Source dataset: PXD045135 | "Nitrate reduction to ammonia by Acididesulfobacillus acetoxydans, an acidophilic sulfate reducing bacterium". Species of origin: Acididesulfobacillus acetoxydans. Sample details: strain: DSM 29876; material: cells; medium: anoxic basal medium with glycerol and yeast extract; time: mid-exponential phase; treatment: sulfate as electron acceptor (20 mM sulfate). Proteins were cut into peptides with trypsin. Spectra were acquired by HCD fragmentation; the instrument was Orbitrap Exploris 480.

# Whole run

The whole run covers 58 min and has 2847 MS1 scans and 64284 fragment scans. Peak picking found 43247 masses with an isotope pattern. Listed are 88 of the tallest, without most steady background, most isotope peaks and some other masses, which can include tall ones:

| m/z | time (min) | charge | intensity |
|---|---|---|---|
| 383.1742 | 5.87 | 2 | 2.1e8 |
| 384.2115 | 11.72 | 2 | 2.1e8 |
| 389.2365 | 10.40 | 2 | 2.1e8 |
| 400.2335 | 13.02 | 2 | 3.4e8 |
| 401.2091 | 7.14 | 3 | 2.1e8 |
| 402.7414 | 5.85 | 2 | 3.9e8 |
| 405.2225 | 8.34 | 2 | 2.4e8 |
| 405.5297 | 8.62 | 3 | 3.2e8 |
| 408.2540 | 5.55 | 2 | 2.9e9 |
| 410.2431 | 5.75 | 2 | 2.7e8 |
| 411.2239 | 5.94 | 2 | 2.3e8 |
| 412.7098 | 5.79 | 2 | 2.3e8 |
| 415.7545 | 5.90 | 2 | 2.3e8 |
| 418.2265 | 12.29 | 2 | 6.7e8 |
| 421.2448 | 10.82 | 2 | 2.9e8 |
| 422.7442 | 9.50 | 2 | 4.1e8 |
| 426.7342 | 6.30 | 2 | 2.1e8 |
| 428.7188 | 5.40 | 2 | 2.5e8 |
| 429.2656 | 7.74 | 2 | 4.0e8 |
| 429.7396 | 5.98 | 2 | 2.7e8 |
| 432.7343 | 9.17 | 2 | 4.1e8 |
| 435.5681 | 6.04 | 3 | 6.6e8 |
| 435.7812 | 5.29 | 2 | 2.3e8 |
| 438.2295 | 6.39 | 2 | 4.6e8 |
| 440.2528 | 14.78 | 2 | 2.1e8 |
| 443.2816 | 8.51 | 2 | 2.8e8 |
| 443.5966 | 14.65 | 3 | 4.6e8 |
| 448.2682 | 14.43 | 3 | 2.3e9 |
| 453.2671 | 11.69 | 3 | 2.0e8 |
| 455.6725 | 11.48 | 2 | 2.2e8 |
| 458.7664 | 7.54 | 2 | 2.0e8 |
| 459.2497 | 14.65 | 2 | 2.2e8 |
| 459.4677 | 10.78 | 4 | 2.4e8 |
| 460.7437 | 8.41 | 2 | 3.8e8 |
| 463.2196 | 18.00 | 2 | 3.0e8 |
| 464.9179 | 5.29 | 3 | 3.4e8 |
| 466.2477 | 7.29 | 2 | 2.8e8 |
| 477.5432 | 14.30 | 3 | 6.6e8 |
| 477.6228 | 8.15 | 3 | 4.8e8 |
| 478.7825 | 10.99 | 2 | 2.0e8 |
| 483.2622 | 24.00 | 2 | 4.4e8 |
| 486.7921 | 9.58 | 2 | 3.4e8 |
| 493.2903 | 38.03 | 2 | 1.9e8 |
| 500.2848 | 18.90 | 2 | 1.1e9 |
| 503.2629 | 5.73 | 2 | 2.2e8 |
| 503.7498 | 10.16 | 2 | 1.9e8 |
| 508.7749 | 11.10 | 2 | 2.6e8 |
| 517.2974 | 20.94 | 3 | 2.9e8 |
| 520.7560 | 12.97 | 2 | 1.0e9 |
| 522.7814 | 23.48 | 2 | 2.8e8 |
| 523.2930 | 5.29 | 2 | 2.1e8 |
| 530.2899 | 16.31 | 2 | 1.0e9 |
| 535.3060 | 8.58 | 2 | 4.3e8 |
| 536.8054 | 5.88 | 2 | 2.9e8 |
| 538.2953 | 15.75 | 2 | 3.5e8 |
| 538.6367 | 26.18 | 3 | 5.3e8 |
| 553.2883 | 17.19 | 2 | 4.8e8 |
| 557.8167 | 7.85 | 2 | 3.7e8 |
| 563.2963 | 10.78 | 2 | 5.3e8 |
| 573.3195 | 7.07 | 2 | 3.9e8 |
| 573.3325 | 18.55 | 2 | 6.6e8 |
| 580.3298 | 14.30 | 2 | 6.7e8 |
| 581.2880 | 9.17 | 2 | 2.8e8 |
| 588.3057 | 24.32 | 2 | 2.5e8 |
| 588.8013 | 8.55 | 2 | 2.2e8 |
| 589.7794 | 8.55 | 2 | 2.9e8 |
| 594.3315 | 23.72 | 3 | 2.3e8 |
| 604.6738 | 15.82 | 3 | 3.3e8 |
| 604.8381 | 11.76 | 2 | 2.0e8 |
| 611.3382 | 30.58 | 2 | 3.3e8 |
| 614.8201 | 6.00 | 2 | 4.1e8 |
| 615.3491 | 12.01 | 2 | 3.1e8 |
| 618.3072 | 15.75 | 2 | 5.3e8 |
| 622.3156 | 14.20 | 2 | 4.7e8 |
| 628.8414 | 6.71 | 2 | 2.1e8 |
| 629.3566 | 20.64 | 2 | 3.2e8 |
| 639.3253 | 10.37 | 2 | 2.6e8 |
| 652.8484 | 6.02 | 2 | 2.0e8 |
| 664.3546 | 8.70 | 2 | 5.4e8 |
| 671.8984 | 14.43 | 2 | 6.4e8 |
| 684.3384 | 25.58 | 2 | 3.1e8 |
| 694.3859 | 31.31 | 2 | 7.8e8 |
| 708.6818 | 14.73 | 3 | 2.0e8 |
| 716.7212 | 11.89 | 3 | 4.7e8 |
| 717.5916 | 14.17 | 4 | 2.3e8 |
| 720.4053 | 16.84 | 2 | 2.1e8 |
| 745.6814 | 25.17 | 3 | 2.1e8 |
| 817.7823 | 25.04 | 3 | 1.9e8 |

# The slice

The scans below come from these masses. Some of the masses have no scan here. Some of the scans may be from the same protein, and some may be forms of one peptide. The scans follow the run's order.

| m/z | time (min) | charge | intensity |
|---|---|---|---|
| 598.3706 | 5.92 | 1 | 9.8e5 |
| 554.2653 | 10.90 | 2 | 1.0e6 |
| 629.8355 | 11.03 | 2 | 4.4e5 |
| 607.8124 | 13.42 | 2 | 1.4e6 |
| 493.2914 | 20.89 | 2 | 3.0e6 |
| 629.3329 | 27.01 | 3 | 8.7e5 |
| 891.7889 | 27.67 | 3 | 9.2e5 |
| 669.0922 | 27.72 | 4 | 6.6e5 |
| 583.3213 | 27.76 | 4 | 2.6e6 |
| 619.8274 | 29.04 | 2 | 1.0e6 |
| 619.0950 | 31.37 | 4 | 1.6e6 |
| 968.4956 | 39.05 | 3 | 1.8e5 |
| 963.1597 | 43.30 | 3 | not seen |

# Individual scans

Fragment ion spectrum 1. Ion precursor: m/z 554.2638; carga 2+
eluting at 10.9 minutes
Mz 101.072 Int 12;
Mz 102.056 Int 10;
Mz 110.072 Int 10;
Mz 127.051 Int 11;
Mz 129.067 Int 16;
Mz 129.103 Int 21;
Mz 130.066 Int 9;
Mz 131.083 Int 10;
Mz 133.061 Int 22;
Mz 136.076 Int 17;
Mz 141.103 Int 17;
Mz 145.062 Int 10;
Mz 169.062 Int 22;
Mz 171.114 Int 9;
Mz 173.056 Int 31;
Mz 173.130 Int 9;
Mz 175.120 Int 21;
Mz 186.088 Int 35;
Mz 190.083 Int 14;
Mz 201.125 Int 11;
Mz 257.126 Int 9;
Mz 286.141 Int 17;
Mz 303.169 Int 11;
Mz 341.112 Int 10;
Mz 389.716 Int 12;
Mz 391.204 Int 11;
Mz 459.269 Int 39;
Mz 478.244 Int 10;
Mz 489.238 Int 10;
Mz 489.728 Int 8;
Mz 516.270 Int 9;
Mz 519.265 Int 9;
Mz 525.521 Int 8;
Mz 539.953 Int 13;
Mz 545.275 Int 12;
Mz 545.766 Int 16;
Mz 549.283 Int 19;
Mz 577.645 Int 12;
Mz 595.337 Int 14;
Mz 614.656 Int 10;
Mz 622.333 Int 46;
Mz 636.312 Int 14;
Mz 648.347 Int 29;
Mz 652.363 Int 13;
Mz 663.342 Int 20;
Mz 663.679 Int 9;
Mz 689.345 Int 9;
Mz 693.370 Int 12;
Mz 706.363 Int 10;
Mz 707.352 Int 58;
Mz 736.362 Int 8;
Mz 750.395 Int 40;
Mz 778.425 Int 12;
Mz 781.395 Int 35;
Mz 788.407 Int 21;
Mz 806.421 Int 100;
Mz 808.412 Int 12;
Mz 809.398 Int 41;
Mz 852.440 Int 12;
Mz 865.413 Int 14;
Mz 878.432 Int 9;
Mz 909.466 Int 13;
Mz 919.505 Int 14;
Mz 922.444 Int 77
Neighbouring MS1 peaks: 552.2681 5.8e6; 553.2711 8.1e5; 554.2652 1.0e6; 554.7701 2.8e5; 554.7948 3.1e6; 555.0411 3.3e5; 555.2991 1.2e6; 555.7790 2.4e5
Peptide call: GQGDGAYGGGLR
Confidence in the match: confident, 99%
Other candidates: n/a
Interpreted peaks:
Mz 101.072 Int 12 imm. Q;
Mz 102.056 Int 10 unknown;
Mz 110.072 Int 10 unknown;
Mz 127.051 Int 11 unknown;
Mz 129.067 Int 16 unknown;
Mz 129.103 Int 21 unknown;
Mz 130.066 Int 9 unknown;
Mz 131.083 Int 10 unknown;
Mz 133.061 Int 22 unknown;
Mz 136.076 Int 17 imm. Y;
Mz 141.103 Int 17 unknown;
Mz 145.062 Int 10 unknown;
Mz 169.062 Int 22 b2-NH3;
Mz 171.114 Int 9 unknown;
Mz 173.056 Int 31 unknown;
Mz 173.130 Int 9 unknown;
Mz 175.120 Int 21 y1;
Mz 186.088 Int 35 b2;
Mz 190.083 Int 14 unknown;
Mz 201.125 Int 11 unknown;
Mz 257.126 Int 9 unknown;
Mz 286.141 Int 17 unknown;
Mz 303.169 Int 11 unknown;
Mz 341.112 Int 10 b4-NH3;
Mz 389.716 Int 12 unknown;
Mz 391.204 Int 11 unknown;
Mz 459.269 Int 39 y5;
Mz 478.244 Int 10 unknown;
Mz 489.238 Int 10 unknown;
Mz 489.728 Int 8 unknown;
Mz 516.270 Int 9 unknown;
Mz 519.265 Int 9 unknown;
Mz 525.521 Int 8 unknown;
Mz 539.953 Int 13 unknown;
Mz 545.275 Int 12 unknown;
Mz 545.766 Int 16 unknown;
Mz 549.283 Int 19 unknown;
Mz 577.645 Int 12 unknown;
Mz 595.337 Int 14 unknown;
Mz 614.656 Int 10 unknown;
Mz 622.333 Int 46 y6;
Mz 636.312 Int 14 unknown;
Mz 648.347 Int 29 unknown;
Mz 652.363 Int 13 unknown;
Mz 663.342 Int 20 unknown;
Mz 663.679 Int 9 unknown;
Mz 689.345 Int 9 unknown;
Mz 693.370 Int 12 y7;
Mz 706.363 Int 10 unknown;
Mz 707.352 Int 58 unknown;
Mz 736.362 Int 8 unknown;
Mz 750.395 Int 40 y8;
Mz 778.425 Int 12 unknown;
Mz 781.395 Int 35 unknown;
Mz 788.407 Int 21 unknown;
Mz 806.421 Int 100 unknown;
Mz 808.412 Int 12 unknown;
Mz 809.398 Int 41 unknown;
Mz 852.440 Int 12 unknown;
Mz 865.413 Int 14 y9;
Mz 878.432 Int 9 unknown;
Mz 909.466 Int 13 unknown;
Mz 919.505 Int 14 unknown;
Mz 922.444 Int 77 y10

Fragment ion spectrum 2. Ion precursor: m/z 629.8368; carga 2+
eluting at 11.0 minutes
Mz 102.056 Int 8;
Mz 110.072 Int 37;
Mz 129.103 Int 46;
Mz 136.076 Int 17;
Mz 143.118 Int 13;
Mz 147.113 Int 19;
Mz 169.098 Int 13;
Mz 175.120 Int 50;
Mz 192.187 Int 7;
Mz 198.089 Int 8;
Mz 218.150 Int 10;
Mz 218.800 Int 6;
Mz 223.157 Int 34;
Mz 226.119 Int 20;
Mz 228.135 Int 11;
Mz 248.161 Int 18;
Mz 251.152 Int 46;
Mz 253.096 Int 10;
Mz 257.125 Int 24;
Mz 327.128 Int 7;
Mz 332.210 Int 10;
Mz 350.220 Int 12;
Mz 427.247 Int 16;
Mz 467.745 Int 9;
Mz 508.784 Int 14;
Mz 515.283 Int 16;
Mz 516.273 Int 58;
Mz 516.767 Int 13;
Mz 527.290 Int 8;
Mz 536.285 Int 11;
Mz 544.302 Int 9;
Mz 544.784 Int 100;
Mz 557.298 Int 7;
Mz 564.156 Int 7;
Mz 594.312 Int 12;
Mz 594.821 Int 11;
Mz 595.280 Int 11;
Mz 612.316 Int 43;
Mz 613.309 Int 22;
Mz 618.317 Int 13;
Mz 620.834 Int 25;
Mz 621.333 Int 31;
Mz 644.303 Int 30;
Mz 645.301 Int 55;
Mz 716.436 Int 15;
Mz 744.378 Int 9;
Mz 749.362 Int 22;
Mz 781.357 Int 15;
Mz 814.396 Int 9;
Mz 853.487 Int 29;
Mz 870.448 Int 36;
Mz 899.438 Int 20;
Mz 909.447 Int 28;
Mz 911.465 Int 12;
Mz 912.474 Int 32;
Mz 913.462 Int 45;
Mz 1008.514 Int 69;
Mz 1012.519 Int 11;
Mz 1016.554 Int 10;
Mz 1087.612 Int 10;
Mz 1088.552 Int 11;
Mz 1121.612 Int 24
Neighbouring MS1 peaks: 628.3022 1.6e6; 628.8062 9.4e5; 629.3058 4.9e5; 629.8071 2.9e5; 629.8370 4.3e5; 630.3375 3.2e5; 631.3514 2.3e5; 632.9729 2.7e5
Peptide call: HLVKENFTDR
Confidence in the match: confident, 99%
Other candidates: n/a
Interpreted peaks:
Mz 102.056 Int 8 imm. E;
Mz 110.072 Int 37 imm. H;
Mz 129.103 Int 46 unknown;
Mz 136.076 Int 17 unknown;
Mz 143.118 Int 13 unknown;
Mz 147.113 Int 19 unknown;
Mz 169.098 Int 13 unknown;
Mz 175.120 Int 50 y1;
Mz 192.187 Int 7 unknown;
Mz 198.089 Int 8 unknown;
Mz 218.150 Int 10 unknown;
Mz 218.800 Int 6 unknown;
Mz 223.157 Int 34 a2;
Mz 226.119 Int 20 unknown;
Mz 228.135 Int 11 unknown;
Mz 248.161 Int 18 unknown;
Mz 251.152 Int 46 b2;
Mz 253.096 Int 10 unknown;
Mz 257.125 Int 24 unknown;
Mz 327.128 Int 7 unknown;
Mz 332.210 Int 10 b3-H2O;
Mz 350.220 Int 12 b3;
Mz 427.247 Int 16 unknown;
Mz 467.745 Int 9 unknown;
Mz 508.784 Int 14 unknown;
Mz 515.283 Int 16 unknown;
Mz 516.273 Int 58 unknown;
Mz 516.767 Int 13 unknown;
Mz 527.290 Int 8 unknown;
Mz 536.285 Int 11 unknown;
Mz 544.302 Int 9 unknown;
Mz 544.784 Int 100 unknown;
Mz 557.298 Int 7 unknown;
Mz 564.156 Int 7 unknown;
Mz 594.312 Int 12 unknown;
Mz 594.821 Int 11 unknown;
Mz 595.280 Int 11 unknown;
Mz 612.316 Int 43 unknown;
Mz 613.309 Int 22 unknown;
Mz 618.317 Int 13 unknown;
Mz 620.834 Int 25 prec-H2O^2;
Mz 621.333 Int 31 prec-NH3^2;
Mz 644.303 Int 30 unknown;
Mz 645.301 Int 55 unknown;
Mz 716.436 Int 15 unknown;
Mz 744.378 Int 9 unknown;
Mz 749.362 Int 22 unknown;
Mz 781.357 Int 15 y6;
Mz 814.396 Int 9 unknown;
Mz 853.487 Int 29 unknown;
Mz 870.448 Int 36 unknown;
Mz 899.438 Int 20 unknown;
Mz 909.447 Int 28 y7;
Mz 911.465 Int 12 unknown;
Mz 912.474 Int 32 unknown;
Mz 913.462 Int 45 unknown;
Mz 1008.514 Int 69 y8;
Mz 1012.519 Int 11 unknown;
Mz 1016.554 Int 10 unknown;
Mz 1087.612 Int 10 unknown;
Mz 1088.552 Int 11 unknown;
Mz 1121.612 Int 24 y9

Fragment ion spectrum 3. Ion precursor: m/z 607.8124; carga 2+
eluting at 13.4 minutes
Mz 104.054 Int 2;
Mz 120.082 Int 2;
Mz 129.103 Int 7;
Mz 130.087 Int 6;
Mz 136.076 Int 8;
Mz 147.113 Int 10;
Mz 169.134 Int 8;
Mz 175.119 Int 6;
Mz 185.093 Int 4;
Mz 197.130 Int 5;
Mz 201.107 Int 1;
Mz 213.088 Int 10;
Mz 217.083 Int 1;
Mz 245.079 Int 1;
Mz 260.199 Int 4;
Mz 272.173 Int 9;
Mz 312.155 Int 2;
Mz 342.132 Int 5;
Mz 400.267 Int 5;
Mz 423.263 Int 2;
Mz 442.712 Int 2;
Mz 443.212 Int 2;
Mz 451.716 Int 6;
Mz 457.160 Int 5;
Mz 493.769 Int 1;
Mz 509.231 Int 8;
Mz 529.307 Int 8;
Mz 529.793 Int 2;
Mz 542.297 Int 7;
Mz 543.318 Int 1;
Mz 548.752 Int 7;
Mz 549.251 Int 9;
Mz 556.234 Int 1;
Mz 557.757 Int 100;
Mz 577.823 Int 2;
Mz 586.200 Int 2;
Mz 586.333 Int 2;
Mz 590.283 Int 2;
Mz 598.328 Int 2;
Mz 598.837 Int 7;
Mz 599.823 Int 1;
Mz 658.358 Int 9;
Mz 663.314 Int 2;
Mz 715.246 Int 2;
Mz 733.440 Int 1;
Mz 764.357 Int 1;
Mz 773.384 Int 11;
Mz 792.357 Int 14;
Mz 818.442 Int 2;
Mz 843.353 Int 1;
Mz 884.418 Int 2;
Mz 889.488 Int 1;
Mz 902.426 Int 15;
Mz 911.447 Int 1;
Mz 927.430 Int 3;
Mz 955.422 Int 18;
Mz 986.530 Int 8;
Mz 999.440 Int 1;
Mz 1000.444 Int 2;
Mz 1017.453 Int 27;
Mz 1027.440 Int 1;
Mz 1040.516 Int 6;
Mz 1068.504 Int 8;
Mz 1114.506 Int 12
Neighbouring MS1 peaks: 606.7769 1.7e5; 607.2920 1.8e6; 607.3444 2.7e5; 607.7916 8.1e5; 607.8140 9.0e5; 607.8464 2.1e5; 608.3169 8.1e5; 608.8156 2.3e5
Peptide call: FRETEEYIK
Confidence in the match: confident, 99%
Other candidates: n/a
Interpreted peaks:
Mz 104.054 Int 2 unknown;
Mz 120.082 Int 2 imm. F;
Mz 129.103 Int 7 y1-H2O;
Mz 130.087 Int 6 y1-NH3;
Mz 136.076 Int 8 imm. Y;
Mz 147.113 Int 10 y1;
Mz 169.134 Int 8 unknown;
Mz 175.119 Int 6 unknown;
Mz 185.093 Int 4 unknown;
Mz 197.130 Int 5 unknown;
Mz 201.107 Int 1 unknown;
Mz 213.088 Int 10 unknown;
Mz 217.083 Int 1 unknown;
Mz 245.079 Int 1 unknown;
Mz 260.199 Int 4 y2;
Mz 272.173 Int 9 unknown;
Mz 312.155 Int 2 unknown;
Mz 342.132 Int 5 unknown;
Mz 400.267 Int 5 unknown;
Mz 423.263 Int 2 y3;
Mz 442.712 Int 2 unknown;
Mz 443.212 Int 2 unknown;
Mz 451.716 Int 6 unknown;
Mz 457.160 Int 5 unknown;
Mz 493.769 Int 1 unknown;
Mz 509.231 Int 8 unknown;
Mz 529.307 Int 8 unknown;
Mz 529.793 Int 2 unknown;
Mz 542.297 Int 7 unknown;
Mz 543.318 Int 1 unknown;
Mz 548.752 Int 7 unknown;
Mz 549.251 Int 9 unknown;
Mz 556.234 Int 1 unknown;
Mz 557.757 Int 100 unknown;
Mz 577.823 Int 2 unknown;
Mz 586.200 Int 2 unknown;
Mz 586.333 Int 2 unknown;
Mz 590.283 Int 2 unknown;
Mz 598.328 Int 2 unknown;
Mz 598.837 Int 7 unknown;
Mz 599.823 Int 1 unknown;
Mz 658.358 Int 9 unknown;
Mz 663.314 Int 2 b5;
Mz 715.246 Int 2 unknown;
Mz 733.440 Int 1 unknown;
Mz 764.357 Int 1 a6;
Mz 773.384 Int 11 unknown;
Mz 792.357 Int 14 b6;
Mz 818.442 Int 2 unknown;
Mz 843.353 Int 1 unknown;
Mz 884.418 Int 2 unknown;
Mz 889.488 Int 1 unknown;
Mz 902.426 Int 15 unknown;
Mz 911.447 Int 1 y7;
Mz 927.430 Int 3 a7;
Mz 955.422 Int 18 b7;
Mz 986.530 Int 8 unknown;
Mz 999.440 Int 1 unknown;
Mz 1000.444 Int 2 unknown;
Mz 1017.453 Int 27 unknown;
Mz 1027.440 Int 1 unknown;
Mz 1040.516 Int 6 a8;
Mz 1068.504 Int 8 b8;
Mz 1114.506 Int 12 unknown

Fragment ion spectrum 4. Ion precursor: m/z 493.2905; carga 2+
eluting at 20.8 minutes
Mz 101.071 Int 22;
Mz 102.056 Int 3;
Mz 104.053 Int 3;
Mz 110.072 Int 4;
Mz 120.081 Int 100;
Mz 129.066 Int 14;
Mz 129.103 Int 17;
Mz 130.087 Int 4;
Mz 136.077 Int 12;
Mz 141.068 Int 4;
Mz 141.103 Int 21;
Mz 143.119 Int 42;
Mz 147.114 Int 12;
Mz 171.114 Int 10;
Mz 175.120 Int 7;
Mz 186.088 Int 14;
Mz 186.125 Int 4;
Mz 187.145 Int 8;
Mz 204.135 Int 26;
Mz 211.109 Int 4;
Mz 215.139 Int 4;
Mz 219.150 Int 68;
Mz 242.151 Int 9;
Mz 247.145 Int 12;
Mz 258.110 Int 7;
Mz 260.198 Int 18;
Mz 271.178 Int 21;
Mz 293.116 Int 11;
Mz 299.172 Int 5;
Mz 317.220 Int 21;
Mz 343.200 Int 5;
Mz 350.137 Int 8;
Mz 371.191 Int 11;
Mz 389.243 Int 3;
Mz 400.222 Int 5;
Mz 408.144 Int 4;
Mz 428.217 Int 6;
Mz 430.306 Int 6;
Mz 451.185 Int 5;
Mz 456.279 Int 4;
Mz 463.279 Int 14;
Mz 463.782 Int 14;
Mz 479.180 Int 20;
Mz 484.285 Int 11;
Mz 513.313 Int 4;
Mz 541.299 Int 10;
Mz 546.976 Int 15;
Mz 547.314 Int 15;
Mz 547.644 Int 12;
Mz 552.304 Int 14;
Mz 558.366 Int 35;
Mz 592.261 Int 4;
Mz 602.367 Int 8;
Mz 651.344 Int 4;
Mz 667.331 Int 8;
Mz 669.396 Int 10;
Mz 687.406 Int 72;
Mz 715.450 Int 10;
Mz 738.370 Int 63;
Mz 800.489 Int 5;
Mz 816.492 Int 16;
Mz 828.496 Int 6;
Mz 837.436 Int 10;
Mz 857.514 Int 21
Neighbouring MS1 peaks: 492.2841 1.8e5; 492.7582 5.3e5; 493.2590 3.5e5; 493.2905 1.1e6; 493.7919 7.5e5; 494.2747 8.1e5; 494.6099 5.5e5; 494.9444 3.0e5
Peptide call: GAGIEGAIIGK
Confidence in the match: confident, 99%
Other candidates: n/a
Interpreted peaks:
Mz 101.071 Int 22 a2;
Mz 102.056 Int 3 imm. E;
Mz 104.053 Int 3 unknown;
Mz 110.072 Int 4 unknown;
Mz 120.081 Int 100 unknown;
Mz 129.066 Int 14 b2;
Mz 129.103 Int 17 y1-H2O;
Mz 130.087 Int 4 y1-NH3;
Mz 136.077 Int 12 unknown;
Mz 141.068 Int 4 unknown;
Mz 141.103 Int 21 unknown;
Mz 143.119 Int 42 unknown;
Mz 147.114 Int 12 y1;
Mz 171.114 Int 10 unknown;
Mz 175.120 Int 7 unknown;
Mz 186.088 Int 14 b3;
Mz 186.125 Int 4 y2-H2O;
Mz 187.145 Int 8 unknown;
Mz 204.135 Int 26 y2;
Mz 211.109 Int 4 unknown;
Mz 215.139 Int 4 unknown;
Mz 219.150 Int 68 unknown;
Mz 242.151 Int 9 internal-AGI;
Mz 247.145 Int 12 unknown;
Mz 258.110 Int 7 internal-EGA;
Mz 260.198 Int 18 unknown;
Mz 271.178 Int 21 a4;
Mz 293.116 Int 11 unknown;
Mz 299.172 Int 5 b4;
Mz 317.220 Int 21 y3;
Mz 343.200 Int 5 unknown;
Mz 350.137 Int 8 unknown;
Mz 371.191 Int 11 internal-AGIE;
Mz 389.243 Int 3 unknown;
Mz 400.222 Int 5 a5;
Mz 408.144 Int 4 unknown;
Mz 428.217 Int 6 b5;
Mz 430.306 Int 6 y4;
Mz 451.185 Int 5 unknown;
Mz 456.279 Int 4 unknown;
Mz 463.279 Int 14 unknown;
Mz 463.782 Int 14 unknown;
Mz 479.180 Int 20 unknown;
Mz 484.285 Int 11 prec-H2O^2;
Mz 513.313 Int 4 unknown;
Mz 541.299 Int 10 unknown;
Mz 546.976 Int 15 unknown;
Mz 547.314 Int 15 unknown;
Mz 547.644 Int 12 unknown;
Mz 552.304 Int 14 unknown;
Mz 558.366 Int 35 y6;
Mz 592.261 Int 4 unknown;
Mz 602.367 Int 8 unknown;
Mz 651.344 Int 4 b8-H2O;
Mz 667.331 Int 8 unknown;
Mz 669.396 Int 10 y7-H2O;
Mz 687.406 Int 72 y7;
Mz 715.450 Int 10 unknown;
Mz 738.370 Int 63 unknown;
Mz 800.489 Int 5 y8;
Mz 816.492 Int 16 unknown;
Mz 828.496 Int 6 unknown;
Mz 837.436 Int 10 unknown;
Mz 857.514 Int 21 y9
Looks chimeric with: FVADYEIK, charge 2, m/z 492.76; its peaks: b2 247.145, y2 260.198, y3 389.243, y4 552.304, y5 667.331, y6 738.370, y7 837.436

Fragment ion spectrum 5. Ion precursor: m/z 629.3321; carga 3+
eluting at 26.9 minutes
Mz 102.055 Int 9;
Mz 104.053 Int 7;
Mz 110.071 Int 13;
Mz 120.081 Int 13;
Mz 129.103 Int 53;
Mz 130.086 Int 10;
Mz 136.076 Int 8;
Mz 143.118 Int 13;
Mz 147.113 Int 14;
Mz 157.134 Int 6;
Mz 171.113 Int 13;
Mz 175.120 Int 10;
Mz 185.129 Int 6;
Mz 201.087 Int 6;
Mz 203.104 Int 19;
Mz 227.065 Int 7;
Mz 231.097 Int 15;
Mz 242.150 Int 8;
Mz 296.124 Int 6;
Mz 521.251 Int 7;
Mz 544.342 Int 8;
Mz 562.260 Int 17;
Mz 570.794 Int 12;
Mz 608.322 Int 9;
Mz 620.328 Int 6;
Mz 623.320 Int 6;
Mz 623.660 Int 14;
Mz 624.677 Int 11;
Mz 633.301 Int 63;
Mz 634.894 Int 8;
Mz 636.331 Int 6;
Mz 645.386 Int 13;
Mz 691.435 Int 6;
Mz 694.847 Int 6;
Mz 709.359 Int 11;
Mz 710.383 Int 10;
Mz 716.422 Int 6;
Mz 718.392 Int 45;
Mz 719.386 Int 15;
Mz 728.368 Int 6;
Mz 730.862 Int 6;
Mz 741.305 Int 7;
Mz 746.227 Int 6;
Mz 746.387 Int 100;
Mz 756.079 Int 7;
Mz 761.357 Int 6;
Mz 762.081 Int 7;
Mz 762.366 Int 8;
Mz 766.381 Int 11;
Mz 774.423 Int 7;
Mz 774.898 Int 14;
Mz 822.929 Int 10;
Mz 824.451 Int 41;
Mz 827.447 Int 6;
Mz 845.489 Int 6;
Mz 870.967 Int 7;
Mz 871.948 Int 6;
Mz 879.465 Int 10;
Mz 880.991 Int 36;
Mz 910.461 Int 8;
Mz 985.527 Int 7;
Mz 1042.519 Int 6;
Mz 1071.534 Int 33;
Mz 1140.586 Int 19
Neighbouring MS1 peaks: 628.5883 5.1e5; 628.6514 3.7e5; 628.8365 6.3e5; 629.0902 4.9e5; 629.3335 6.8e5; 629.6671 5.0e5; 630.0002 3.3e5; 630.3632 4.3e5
Peptide call: RFEEALPT(-18.01)DAETAAAALK
Confidence in the match: unlikely, 20%
Other candidates: RFEEALPTD(-18.01)AETAAAALK [unlikely, 15%]
Localization is not certain.
Interpreted peaks under the best match:
Mz 102.055 Int 9 imm. E;
Mz 104.053 Int 7 unknown;
Mz 110.071 Int 13 unknown;
Mz 120.081 Int 13 imm. F;
Mz 129.103 Int 53 y1-H2O;
Mz 130.086 Int 10 y1-NH3;
Mz 136.076 Int 8 unknown;
Mz 143.118 Int 13 unknown;
Mz 147.113 Int 14 y1;
Mz 157.134 Int 6 unknown;
Mz 171.113 Int 13 unknown;
Mz 175.120 Int 10 unknown;
Mz 185.129 Int 6 unknown;
Mz 201.087 Int 6 unknown;
Mz 203.104 Int 19 unknown;
Mz 227.065 Int 7 unknown;
Mz 231.097 Int 15 unknown;
Mz 242.150 Int 8 unknown;
Mz 296.124 Int 6 internal-PT(-18.01)D;
Mz 521.251 Int 7 b9^2;
Mz 544.342 Int 8 y6;
Mz 562.260 Int 17 b4;
Mz 570.794 Int 12 y12^2;
Mz 608.322 Int 9 unknown;
Mz 620.328 Int 6 unknown;
Mz 623.320 Int 6 prec-H2O^3;
Mz 623.660 Int 14 prec-NH3^3;
Mz 624.677 Int 11 unknown;
Mz 633.301 Int 63 b5;
Mz 634.894 Int 8 unknown;
Mz 636.331 Int 6 unknown;
Mz 645.386 Int 13 y7;
Mz 691.435 Int 6 unknown;
Mz 694.847 Int 6 unknown;
Mz 709.359 Int 11 unknown;
Mz 710.383 Int 10 unknown;
Mz 716.422 Int 6 unknown;
Mz 718.392 Int 45 unknown;
Mz 719.386 Int 15 unknown;
Mz 728.368 Int 6 b6-H2O;
Mz 730.862 Int 6 unknown;
Mz 741.305 Int 7 unknown;
Mz 746.227 Int 6 unknown;
Mz 746.387 Int 100 b6;
Mz 756.079 Int 7 unknown;
Mz 761.357 Int 6 unknown;
Mz 762.081 Int 7 unknown;
Mz 762.366 Int 8 unknown;
Mz 766.381 Int 11 unknown;
Mz 774.423 Int 7 y8;
Mz 774.898 Int 14 unknown;
Mz 822.929 Int 10 unknown;
Mz 824.451 Int 41 unknown;
Mz 827.447 Int 6 y9-H2O;
Mz 845.489 Int 6 y9;
Mz 870.967 Int 7 unknown;
Mz 871.948 Int 6 unknown;
Mz 879.465 Int 10 unknown;
Mz 880.991 Int 36 unknown;
Mz 910.461 Int 8 unknown;
Mz 985.527 Int 7 unknown;
Mz 1042.519 Int 6 unknown;
Mz 1071.534 Int 33 unknown;
Mz 1140.586 Int 19 y12

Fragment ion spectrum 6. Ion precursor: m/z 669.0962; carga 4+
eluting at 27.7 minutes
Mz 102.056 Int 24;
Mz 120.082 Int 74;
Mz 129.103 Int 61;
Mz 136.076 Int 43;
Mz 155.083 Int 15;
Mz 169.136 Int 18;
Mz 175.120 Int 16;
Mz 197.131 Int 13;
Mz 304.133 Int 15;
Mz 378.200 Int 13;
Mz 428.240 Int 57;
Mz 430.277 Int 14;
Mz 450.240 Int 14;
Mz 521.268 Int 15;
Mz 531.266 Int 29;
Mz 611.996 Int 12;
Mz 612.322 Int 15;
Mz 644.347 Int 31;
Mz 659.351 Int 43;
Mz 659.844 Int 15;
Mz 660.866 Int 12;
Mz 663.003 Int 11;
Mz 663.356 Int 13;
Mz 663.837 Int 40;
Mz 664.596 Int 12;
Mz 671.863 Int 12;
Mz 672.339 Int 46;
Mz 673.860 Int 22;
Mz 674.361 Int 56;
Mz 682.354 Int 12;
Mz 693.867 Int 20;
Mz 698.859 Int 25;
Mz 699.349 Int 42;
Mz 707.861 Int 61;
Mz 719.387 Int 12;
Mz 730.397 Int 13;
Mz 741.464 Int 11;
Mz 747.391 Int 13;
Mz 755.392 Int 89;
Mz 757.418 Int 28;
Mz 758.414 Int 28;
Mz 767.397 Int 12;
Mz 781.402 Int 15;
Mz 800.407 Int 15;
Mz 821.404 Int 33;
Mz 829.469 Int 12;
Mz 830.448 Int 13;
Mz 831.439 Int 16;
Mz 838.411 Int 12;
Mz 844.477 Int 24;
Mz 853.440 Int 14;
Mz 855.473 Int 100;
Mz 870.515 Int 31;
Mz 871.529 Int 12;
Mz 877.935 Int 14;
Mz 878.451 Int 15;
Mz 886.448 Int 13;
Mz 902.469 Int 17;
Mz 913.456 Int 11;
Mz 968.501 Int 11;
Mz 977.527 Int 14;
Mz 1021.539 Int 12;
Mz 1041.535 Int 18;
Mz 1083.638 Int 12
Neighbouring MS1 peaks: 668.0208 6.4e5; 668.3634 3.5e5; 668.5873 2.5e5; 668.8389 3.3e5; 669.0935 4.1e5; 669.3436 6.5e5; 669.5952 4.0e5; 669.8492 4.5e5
Peptide call: QGATHLHVVDLDGAFAGEPVNDAAIR
Confidence in the match: probable, 90%
Other candidates: n/a
Interpreted peaks:
Mz 102.056 Int 24 imm. E;
Mz 120.082 Int 74 imm. F;
Mz 129.103 Int 61 unknown;
Mz 136.076 Int 43 unknown;
Mz 155.083 Int 15 unknown;
Mz 169.136 Int 18 unknown;
Mz 175.120 Int 16 y1;
Mz 197.131 Int 13 unknown;
Mz 304.133 Int 15 unknown;
Mz 378.200 Int 13 unknown;
Mz 428.240 Int 57 y8^2;
Mz 430.277 Int 14 y4;
Mz 450.240 Int 14 unknown;
Mz 521.268 Int 15 y10^2;
Mz 531.266 Int 29 unknown;
Mz 611.996 Int 12 unknown;
Mz 612.322 Int 15 unknown;
Mz 644.347 Int 31 unknown;
Mz 659.351 Int 43 y6;
Mz 659.844 Int 15 unknown;
Mz 660.866 Int 12 unknown;
Mz 663.003 Int 11 unknown;
Mz 663.356 Int 13 unknown;
Mz 663.837 Int 40 b13-NH3^2;
Mz 664.596 Int 12 prec-H2O^4;
Mz 671.863 Int 12 unknown;
Mz 672.339 Int 46 b13^2;
Mz 673.860 Int 22 unknown;
Mz 674.361 Int 56 unknown;
Mz 682.354 Int 12 unknown;
Mz 693.867 Int 20 unknown;
Mz 698.859 Int 25 b14-H2O^2;
Mz 699.349 Int 42 b14-NH3^2;
Mz 707.861 Int 61 b14^2;
Mz 719.387 Int 12 unknown;
Mz 730.397 Int 13 unknown;
Mz 741.464 Int 11 unknown;
Mz 747.391 Int 13 unknown;
Mz 755.392 Int 89 unknown;
Mz 757.418 Int 28 unknown;
Mz 758.414 Int 28 y7;
Mz 767.397 Int 12 unknown;
Mz 781.402 Int 15 b15^2;
Mz 800.407 Int 15 unknown;
Mz 821.404 Int 33 unknown;
Mz 829.469 Int 12 unknown;
Mz 830.448 Int 13 unknown;
Mz 831.439 Int 16 unknown;
Mz 838.411 Int 12 unknown;
Mz 844.477 Int 24 unknown;
Mz 853.440 Int 14 unknown;
Mz 855.473 Int 100 y8;
Mz 870.515 Int 31 unknown;
Mz 871.529 Int 12 unknown;
Mz 877.935 Int 14 unknown;
Mz 878.451 Int 15 unknown;
Mz 886.448 Int 13 unknown;
Mz 902.469 Int 17 unknown;
Mz 913.456 Int 11 unknown;
Mz 968.501 Int 11 unknown;
Mz 977.527 Int 14 unknown;
Mz 1021.539 Int 12 unknown;
Mz 1041.535 Int 18 y10;
Mz 1083.638 Int 12 unknown

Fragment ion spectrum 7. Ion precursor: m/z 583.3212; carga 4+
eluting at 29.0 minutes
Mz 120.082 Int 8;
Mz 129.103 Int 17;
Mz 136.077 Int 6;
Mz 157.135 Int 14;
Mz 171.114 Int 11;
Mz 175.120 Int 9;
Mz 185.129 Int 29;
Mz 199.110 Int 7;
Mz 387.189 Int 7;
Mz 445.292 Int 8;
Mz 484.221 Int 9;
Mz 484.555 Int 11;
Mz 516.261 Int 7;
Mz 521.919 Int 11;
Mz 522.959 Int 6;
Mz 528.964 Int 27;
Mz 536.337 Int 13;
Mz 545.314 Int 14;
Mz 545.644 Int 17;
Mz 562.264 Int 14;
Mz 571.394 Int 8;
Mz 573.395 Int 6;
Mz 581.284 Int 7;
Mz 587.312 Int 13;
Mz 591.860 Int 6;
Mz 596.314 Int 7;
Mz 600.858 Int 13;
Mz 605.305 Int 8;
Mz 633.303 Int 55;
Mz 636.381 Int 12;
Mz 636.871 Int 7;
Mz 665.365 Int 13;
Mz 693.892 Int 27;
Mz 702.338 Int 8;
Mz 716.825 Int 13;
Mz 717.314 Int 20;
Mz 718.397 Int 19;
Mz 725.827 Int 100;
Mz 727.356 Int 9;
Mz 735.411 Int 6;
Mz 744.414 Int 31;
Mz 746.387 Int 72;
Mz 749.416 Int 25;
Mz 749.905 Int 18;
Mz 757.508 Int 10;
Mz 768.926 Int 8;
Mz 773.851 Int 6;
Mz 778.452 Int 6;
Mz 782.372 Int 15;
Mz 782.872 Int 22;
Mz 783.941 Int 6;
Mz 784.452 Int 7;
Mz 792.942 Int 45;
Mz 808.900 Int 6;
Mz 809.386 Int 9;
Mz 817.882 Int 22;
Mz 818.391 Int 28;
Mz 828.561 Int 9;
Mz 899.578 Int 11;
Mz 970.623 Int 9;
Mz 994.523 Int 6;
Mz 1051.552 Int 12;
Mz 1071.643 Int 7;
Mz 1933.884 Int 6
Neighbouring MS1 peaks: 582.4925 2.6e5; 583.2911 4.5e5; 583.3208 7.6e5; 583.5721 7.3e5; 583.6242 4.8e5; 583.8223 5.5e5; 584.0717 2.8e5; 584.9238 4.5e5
Peptide call: RFEEALPTDAETAAAALKKAAR
Confidence in the match: confident, 99%
Other candidates: n/a
Interpreted peaks:
Mz 120.082 Int 8 imm. F;
Mz 129.103 Int 17 unknown;
Mz 136.077 Int 6 unknown;
Mz 157.135 Int 14 unknown;
Mz 171.114 Int 11 unknown;
Mz 175.120 Int 9 y1;
Mz 185.129 Int 29 unknown;
Mz 199.110 Int 7 unknown;
Mz 387.189 Int 7 unknown;
Mz 445.292 Int 8 y4;
Mz 484.221 Int 9 unknown;
Mz 484.555 Int 11 unknown;
Mz 516.261 Int 7 unknown;
Mz 521.919 Int 11 unknown;
Mz 522.959 Int 6 unknown;
Mz 528.964 Int 27 y16^3;
Mz 536.337 Int 13 y11^2;
Mz 545.314 Int 14 unknown;
Mz 545.644 Int 17 unknown;
Mz 562.264 Int 14 b4;
Mz 571.394 Int 8 unknown;
Mz 573.395 Int 6 unknown;
Mz 581.284 Int 7 unknown;
Mz 587.312 Int 13 unknown;
Mz 591.860 Int 6 y12-H2O^2;
Mz 596.314 Int 7 unknown;
Mz 600.858 Int 13 y12^2;
Mz 605.305 Int 8 a5;
Mz 633.303 Int 55 b5;
Mz 636.381 Int 12 y13^2;
Mz 636.871 Int 7 unknown;
Mz 665.365 Int 13 unknown;
Mz 693.892 Int 27 y14^2;
Mz 702.338 Int 8 unknown;
Mz 716.825 Int 13 unknown;
Mz 717.314 Int 20 unknown;
Mz 718.397 Int 19 unknown;
Mz 725.827 Int 100 unknown;
Mz 727.356 Int 9 unknown;
Mz 735.411 Int 6 y15-H2O^2;
Mz 744.414 Int 31 y15^2;
Mz 746.387 Int 72 b6;
Mz 749.416 Int 25 unknown;
Mz 749.905 Int 18 unknown;
Mz 757.508 Int 10 y7;
Mz 768.926 Int 8 unknown;
Mz 773.851 Int 6 unknown;
Mz 778.452 Int 6 unknown;
Mz 782.372 Int 15 unknown;
Mz 782.872 Int 22 unknown;
Mz 783.941 Int 6 y16-H2O^2;
Mz 784.452 Int 7 unknown;
Mz 792.942 Int 45 y16^2;
Mz 808.900 Int 6 unknown;
Mz 809.386 Int 9 unknown;
Mz 817.882 Int 22 unknown;
Mz 818.391 Int 28 unknown;
Mz 828.561 Int 9 unknown;
Mz 899.578 Int 11 y9;
Mz 970.623 Int 9 y10;
Mz 994.523 Int 6 unknown;
Mz 1051.552 Int 12 unknown;
Mz 1071.643 Int 7 unknown;
Mz 1933.884 Int 6 unknown

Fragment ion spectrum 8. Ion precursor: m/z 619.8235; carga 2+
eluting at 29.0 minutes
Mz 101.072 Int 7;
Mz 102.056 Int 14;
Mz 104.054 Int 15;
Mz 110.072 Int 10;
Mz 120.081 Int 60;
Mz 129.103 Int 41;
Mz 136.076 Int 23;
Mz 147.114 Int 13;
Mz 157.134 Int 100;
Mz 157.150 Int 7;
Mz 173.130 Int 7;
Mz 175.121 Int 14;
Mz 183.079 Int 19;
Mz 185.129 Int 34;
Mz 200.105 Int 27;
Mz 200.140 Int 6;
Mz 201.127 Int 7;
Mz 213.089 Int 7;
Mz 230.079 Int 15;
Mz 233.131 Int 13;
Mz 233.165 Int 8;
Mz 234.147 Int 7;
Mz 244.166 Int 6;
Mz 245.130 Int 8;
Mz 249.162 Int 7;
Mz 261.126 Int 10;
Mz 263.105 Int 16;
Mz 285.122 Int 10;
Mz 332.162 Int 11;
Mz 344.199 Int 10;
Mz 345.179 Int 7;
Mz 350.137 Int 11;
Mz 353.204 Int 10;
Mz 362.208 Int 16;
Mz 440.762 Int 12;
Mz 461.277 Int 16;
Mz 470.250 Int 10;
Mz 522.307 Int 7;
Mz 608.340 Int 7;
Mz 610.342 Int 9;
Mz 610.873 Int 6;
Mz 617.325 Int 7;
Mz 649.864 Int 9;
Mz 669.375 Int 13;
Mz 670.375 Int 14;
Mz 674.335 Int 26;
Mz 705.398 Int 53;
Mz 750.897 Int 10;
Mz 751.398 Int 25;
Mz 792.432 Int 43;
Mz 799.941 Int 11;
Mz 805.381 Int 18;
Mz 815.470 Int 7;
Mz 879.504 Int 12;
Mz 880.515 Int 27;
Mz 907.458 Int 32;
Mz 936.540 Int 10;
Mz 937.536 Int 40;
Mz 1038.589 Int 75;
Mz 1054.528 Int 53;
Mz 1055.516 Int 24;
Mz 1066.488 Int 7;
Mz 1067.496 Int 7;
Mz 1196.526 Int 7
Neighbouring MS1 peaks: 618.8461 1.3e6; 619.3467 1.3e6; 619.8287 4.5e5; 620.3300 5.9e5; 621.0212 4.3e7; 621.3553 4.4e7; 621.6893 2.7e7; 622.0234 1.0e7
Peptide call: AIFDSPFVQSK
Confidence in the match: probable, 90%
Other candidates: n/a
Interpreted peaks:
Mz 101.072 Int 7 imm. Q;
Mz 102.056 Int 14 unknown;
Mz 104.054 Int 15 unknown;
Mz 110.072 Int 10 unknown;
Mz 120.081 Int 60 imm. F;
Mz 129.103 Int 41 y1-H2O;
Mz 136.076 Int 23 unknown;
Mz 147.114 Int 13 y1;
Mz 157.134 Int 100 a2;
Mz 157.150 Int 7 unknown;
Mz 173.130 Int 7 unknown;
Mz 175.121 Int 14 unknown;
Mz 183.079 Int 19 unknown;
Mz 185.129 Int 34 b2;
Mz 200.105 Int 27 unknown;
Mz 200.140 Int 6 unknown;
Mz 201.127 Int 7 unknown;
Mz 213.089 Int 7 unknown;
Mz 230.079 Int 15 unknown;
Mz 233.131 Int 13 unknown;
Mz 233.165 Int 8 unknown;
Mz 234.147 Int 7 y2;
Mz 244.166 Int 6 unknown;
Mz 245.130 Int 8 unknown;
Mz 249.162 Int 7 unknown;
Mz 261.126 Int 10 unknown;
Mz 263.105 Int 16 unknown;
Mz 285.122 Int 10 unknown;
Mz 332.162 Int 11 internal-SPF;
Mz 344.199 Int 10 y3-H2O;
Mz 345.179 Int 7 y3-NH3;
Mz 350.137 Int 11 internal-FDS;
Mz 353.204 Int 10 y6^2;
Mz 362.208 Int 16 y3;
Mz 440.762 Int 12 unknown;
Mz 461.277 Int 16 y4;
Mz 470.250 Int 10 unknown;
Mz 522.307 Int 7 unknown;
Mz 608.340 Int 7 y5;
Mz 610.342 Int 9 unknown;
Mz 610.873 Int 6 unknown;
Mz 617.325 Int 7 unknown;
Mz 649.864 Int 9 unknown;
Mz 669.375 Int 13 unknown;
Mz 670.375 Int 14 unknown;
Mz 674.335 Int 26 unknown;
Mz 705.398 Int 53 y6;
Mz 750.897 Int 10 unknown;
Mz 751.398 Int 25 unknown;
Mz 792.432 Int 43 y7;
Mz 799.941 Int 11 unknown;
Mz 805.381 Int 18 unknown;
Mz 815.470 Int 7 unknown;
Mz 879.504 Int 12 unknown;
Mz 880.515 Int 27 unknown;
Mz 907.458 Int 32 y8;
Mz 936.540 Int 10 unknown;
Mz 937.536 Int 40 unknown;
Mz 1038.589 Int 75 unknown;
Mz 1054.528 Int 53 y9;
Mz 1055.516 Int 24 unknown;
Mz 1066.488 Int 7 unknown;
Mz 1067.496 Int 7 unknown;
Mz 1196.526 Int 7 unknown

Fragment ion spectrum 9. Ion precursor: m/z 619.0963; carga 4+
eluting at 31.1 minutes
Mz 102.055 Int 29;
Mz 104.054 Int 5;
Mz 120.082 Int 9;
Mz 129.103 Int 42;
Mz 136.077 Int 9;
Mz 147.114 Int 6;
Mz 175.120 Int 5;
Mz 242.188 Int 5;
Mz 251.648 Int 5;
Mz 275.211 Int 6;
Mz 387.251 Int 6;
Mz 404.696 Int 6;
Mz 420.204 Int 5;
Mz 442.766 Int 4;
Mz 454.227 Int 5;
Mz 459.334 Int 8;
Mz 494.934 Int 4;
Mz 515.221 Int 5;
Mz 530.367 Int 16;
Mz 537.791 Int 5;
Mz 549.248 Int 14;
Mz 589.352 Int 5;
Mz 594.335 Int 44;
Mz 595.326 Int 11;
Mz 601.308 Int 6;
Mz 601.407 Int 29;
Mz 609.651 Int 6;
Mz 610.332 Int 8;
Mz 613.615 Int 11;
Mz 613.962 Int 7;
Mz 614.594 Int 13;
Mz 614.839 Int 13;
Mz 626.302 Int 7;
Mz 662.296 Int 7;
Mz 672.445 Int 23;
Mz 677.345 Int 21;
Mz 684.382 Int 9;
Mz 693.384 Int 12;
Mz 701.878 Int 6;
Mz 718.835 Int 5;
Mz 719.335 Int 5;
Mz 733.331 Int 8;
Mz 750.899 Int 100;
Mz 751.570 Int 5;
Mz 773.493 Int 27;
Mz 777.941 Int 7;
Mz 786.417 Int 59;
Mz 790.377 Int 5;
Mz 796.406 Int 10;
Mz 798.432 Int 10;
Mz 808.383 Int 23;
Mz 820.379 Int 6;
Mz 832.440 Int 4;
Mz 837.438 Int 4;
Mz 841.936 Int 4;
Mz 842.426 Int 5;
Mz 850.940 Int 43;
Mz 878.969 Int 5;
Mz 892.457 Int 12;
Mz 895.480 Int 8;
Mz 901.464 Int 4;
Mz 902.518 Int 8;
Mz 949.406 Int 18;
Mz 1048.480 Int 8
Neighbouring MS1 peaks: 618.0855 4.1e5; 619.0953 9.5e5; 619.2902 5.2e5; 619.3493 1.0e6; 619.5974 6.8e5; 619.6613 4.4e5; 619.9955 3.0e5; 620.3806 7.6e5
Peptide call: TAIRRFEEALPTDAETAAAALKK
Confidence in the match: confident, 99%
Other candidates: n/a
Interpreted peaks:
Mz 102.055 Int 29 imm. E;
Mz 104.054 Int 5 unknown;
Mz 120.082 Int 9 imm. F;
Mz 129.103 Int 42 y1-H2O;
Mz 136.077 Int 9 unknown;
Mz 147.114 Int 6 y1;
Mz 175.120 Int 5 unknown;
Mz 242.188 Int 5 internal-LK;
Mz 251.648 Int 5 unknown;
Mz 275.211 Int 6 y2;
Mz 387.251 Int 6 y8^2;
Mz 404.696 Int 6 unknown;
Mz 420.204 Int 5 unknown;
Mz 442.766 Int 4 y9-H2O^2;
Mz 454.227 Int 5 unknown;
Mz 459.334 Int 8 y4;
Mz 494.934 Int 4 unknown;
Mz 515.221 Int 5 unknown;
Mz 530.367 Int 16 y5;
Mz 537.791 Int 5 b9^2;
Mz 549.248 Int 14 unknown;
Mz 589.352 Int 5 unknown;
Mz 594.335 Int 44 b10^2;
Mz 595.326 Int 11 y12^2;
Mz 601.308 Int 6 b16^3;
Mz 601.407 Int 29 y6;
Mz 609.651 Int 6 unknown;
Mz 610.332 Int 8 unknown;
Mz 613.615 Int 11 unknown;
Mz 613.962 Int 7 unknown;
Mz 614.594 Int 13 prec-H2O^4;
Mz 614.839 Int 13 prec-NH3^4;
Mz 626.302 Int 7 unknown;
Mz 662.296 Int 7 unknown;
Mz 672.445 Int 23 y7;
Mz 677.345 Int 21 unknown;
Mz 684.382 Int 9 b12-H2O^2;
Mz 693.384 Int 12 b12^2;
Mz 701.878 Int 6 unknown;
Mz 718.835 Int 5 unknown;
Mz 719.335 Int 5 unknown;
Mz 733.331 Int 8 unknown;
Mz 750.899 Int 100 b13^2;
Mz 751.570 Int 5 unknown;
Mz 773.493 Int 27 y8;
Mz 777.941 Int 7 unknown;
Mz 786.417 Int 59 b14^2;
Mz 790.377 Int 5 unknown;
Mz 796.406 Int 10 unknown;
Mz 798.432 Int 10 unknown;
Mz 808.383 Int 23 unknown;
Mz 820.379 Int 6 unknown;
Mz 832.440 Int 4 unknown;
Mz 837.438 Int 4 unknown;
Mz 841.936 Int 4 b15-H2O^2;
Mz 842.426 Int 5 b15-NH3^2;
Mz 850.940 Int 43 b15^2;
Mz 878.969 Int 5 unknown;
Mz 892.457 Int 12 b16-H2O^2;
Mz 895.480 Int 8 unknown;
Mz 901.464 Int 4 b16^2;
Mz 902.518 Int 8 unknown;
Mz 949.406 Int 18 unknown;
Mz 1048.480 Int 8 unknown
Looks chimeric with: RQDDFASEVMKEMNR, charge 3, m/z 619.29; its peaks: y1 175.120, y3 420.204, b4 515.221, y4 549.248, b5 662.296, y5 677.345, b6 733.331, y6 808.383, b8 949.406, b9 1048.480

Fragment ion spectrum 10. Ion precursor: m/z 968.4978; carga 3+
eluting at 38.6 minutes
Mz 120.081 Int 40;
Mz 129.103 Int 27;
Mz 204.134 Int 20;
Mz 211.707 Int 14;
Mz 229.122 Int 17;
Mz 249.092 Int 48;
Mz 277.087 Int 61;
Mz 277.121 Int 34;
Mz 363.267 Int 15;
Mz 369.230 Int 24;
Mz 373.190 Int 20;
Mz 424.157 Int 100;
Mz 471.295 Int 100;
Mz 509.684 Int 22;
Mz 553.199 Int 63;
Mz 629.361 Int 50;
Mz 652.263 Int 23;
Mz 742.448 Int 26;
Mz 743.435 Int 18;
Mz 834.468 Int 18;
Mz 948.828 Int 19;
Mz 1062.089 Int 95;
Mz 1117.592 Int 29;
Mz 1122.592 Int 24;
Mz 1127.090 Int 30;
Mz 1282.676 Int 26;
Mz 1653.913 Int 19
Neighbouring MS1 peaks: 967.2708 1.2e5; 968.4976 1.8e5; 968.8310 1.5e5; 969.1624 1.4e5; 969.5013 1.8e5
Peptide call: M(+15.99)EFEVEPFQNFVQGNHLVIGTPGIGK
Confidence in the match: probable, 90%
Other candidates: n/a
Interpreted peaks:
Mz 120.081 Int 40 imm. F;
Mz 129.103 Int 27 y1-H2O;
Mz 204.134 Int 20 y2;
Mz 211.707 Int 14 unknown;
Mz 229.122 Int 17 unknown;
Mz 249.092 Int 48 a2;
Mz 277.087 Int 61 b2;
Mz 277.121 Int 34 internal-EF;
Mz 363.267 Int 15 unknown;
Mz 369.230 Int 24 unknown;
Mz 373.190 Int 20 internal-PFQ;
Mz 424.157 Int 100 b3;
Mz 471.295 Int 100 y5;
Mz 509.684 Int 22 unknown;
Mz 553.199 Int 63 b4;
Mz 629.361 Int 50 y7;
Mz 652.263 Int 23 b5;
Mz 742.448 Int 26 y8;
Mz 743.435 Int 18 unknown;
Mz 834.468 Int 18 unknown;
Mz 948.828 Int 19 unknown;
Mz 1062.089 Int 95 y20^2;
Mz 1117.592 Int 29 y21-H2O^2;
Mz 1122.592 Int 24 unknown;
Mz 1127.090 Int 30 unknown;
Mz 1282.676 Int 26 unknown;
Mz 1653.913 Int 19 unknown

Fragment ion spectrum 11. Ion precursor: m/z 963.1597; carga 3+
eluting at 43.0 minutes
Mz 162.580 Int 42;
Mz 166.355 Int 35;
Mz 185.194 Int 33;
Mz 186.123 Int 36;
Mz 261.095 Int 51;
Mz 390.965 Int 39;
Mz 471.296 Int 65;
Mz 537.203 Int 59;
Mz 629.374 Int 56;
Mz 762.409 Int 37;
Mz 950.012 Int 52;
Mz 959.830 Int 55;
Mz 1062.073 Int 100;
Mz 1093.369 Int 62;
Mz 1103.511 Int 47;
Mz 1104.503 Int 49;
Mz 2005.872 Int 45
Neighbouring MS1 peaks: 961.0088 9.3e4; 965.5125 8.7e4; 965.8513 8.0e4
Relative to scan 10, this peptide measures about 16.01 Da lighter. Recurring here: scan 10's y5, y7 and y20^2.
Peptide call: MEFEVEPFQNFVQGNHLVIGTPGIGK
Confidence in the match: possible, 60%
Other candidates: n/a
Interpreted peaks:
Mz 162.580 Int 42 unknown;
Mz 166.355 Int 35 unknown;
Mz 185.194 Int 33 unknown;
Mz 186.123 Int 36 y2-H2O;
Mz 261.095 Int 51 b2;
Mz 390.965 Int 39 unknown;
Mz 471.296 Int 65 y5;
Mz 537.203 Int 59 b4;
Mz 629.374 Int 56 y7;
Mz 762.409 Int 37 unknown;
Mz 950.012 Int 52 unknown;
Mz 959.830 Int 55 unknown;
Mz 1062.073 Int 100 y20^2;
Mz 1093.369 Int 62 unknown;
Mz 1103.511 Int 47 unknown;
Mz 1104.503 Int 49 unknown;
Mz 2005.872 Int 45 unknown

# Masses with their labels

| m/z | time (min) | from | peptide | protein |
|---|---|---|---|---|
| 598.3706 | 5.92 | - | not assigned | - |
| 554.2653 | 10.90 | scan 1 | GQGDGAYGGGLR | Conserved protein with an ATPase domain (A0A8S0X0G8) |
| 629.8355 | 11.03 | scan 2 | HLVKENFTDR | Conserved protein with an ATPase domain (A0A8S0X0G8) |
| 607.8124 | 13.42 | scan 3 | FRETEEYIK | Uncharacterized protein (A0A8S0WN10) |
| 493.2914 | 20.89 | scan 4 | GAGIEGAIIGK | hisA |
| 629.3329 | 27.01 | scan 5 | RFEEALPT(-18.01)DAETAAAALK (only a guess) | rpsT, if the peptide is right |
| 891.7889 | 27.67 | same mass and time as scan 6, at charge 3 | QGATHLHVVDLDGAFAGEPVNDAAIR | hisA |
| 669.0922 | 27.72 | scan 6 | QGATHLHVVDLDGAFAGEPVNDAAIR | hisA |
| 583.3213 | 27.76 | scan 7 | RFEEALPTDAETAAAALKKAAR | rpsT |
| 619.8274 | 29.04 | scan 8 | AIFDSPFVQSK | Uncharacterized protein (A0A8S0WN10) |
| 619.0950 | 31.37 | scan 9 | TAIRRFEEALPTDAETAAAALKK | rpsT |
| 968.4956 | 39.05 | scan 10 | M(+15.99)EFEVEPFQNFVQGNHLVIGTPGIGK | Uncharacterized protein (A0A8S0W8F2) |
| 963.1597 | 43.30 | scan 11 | MEFEVEPFQNFVQGNHLVIGTPGIGK (uncertain) | Uncharacterized protein (A0A8S0W8F2), if the peptide is right |

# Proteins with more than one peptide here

- Scans 1 and 2: 2 peptides of Conserved protein with an ATPase domain (DEACI_1744, A0A8S0X0G8). These scans cover residues 227-238 and 461-470 of its 582 residues.
- Scans 3 and 8: 2 peptides of Uncharacterized protein (DEACI_1577, A0A8S0WN10). These scans cover residues 127-135 and 230-240 of its 473 residues.
- Scans 4 and 6: 2 peptides of 1-(5-phosphoribosyl)-5-[(5-phosphoribosylamino)methylideneamino] imidazole-4-carboxamide isomerase (hisA, A0A8S0XCF9). These scans cover residues 42-67 and 215-225 of its 243 residues.
- Scans 7 and 9: 2 peptides of Small ribosomal subunit protein bS20 (rpsT, A0A8S0W616). These scans cover residues 30-55 of its 90 residues. Scan 5 may belong here too.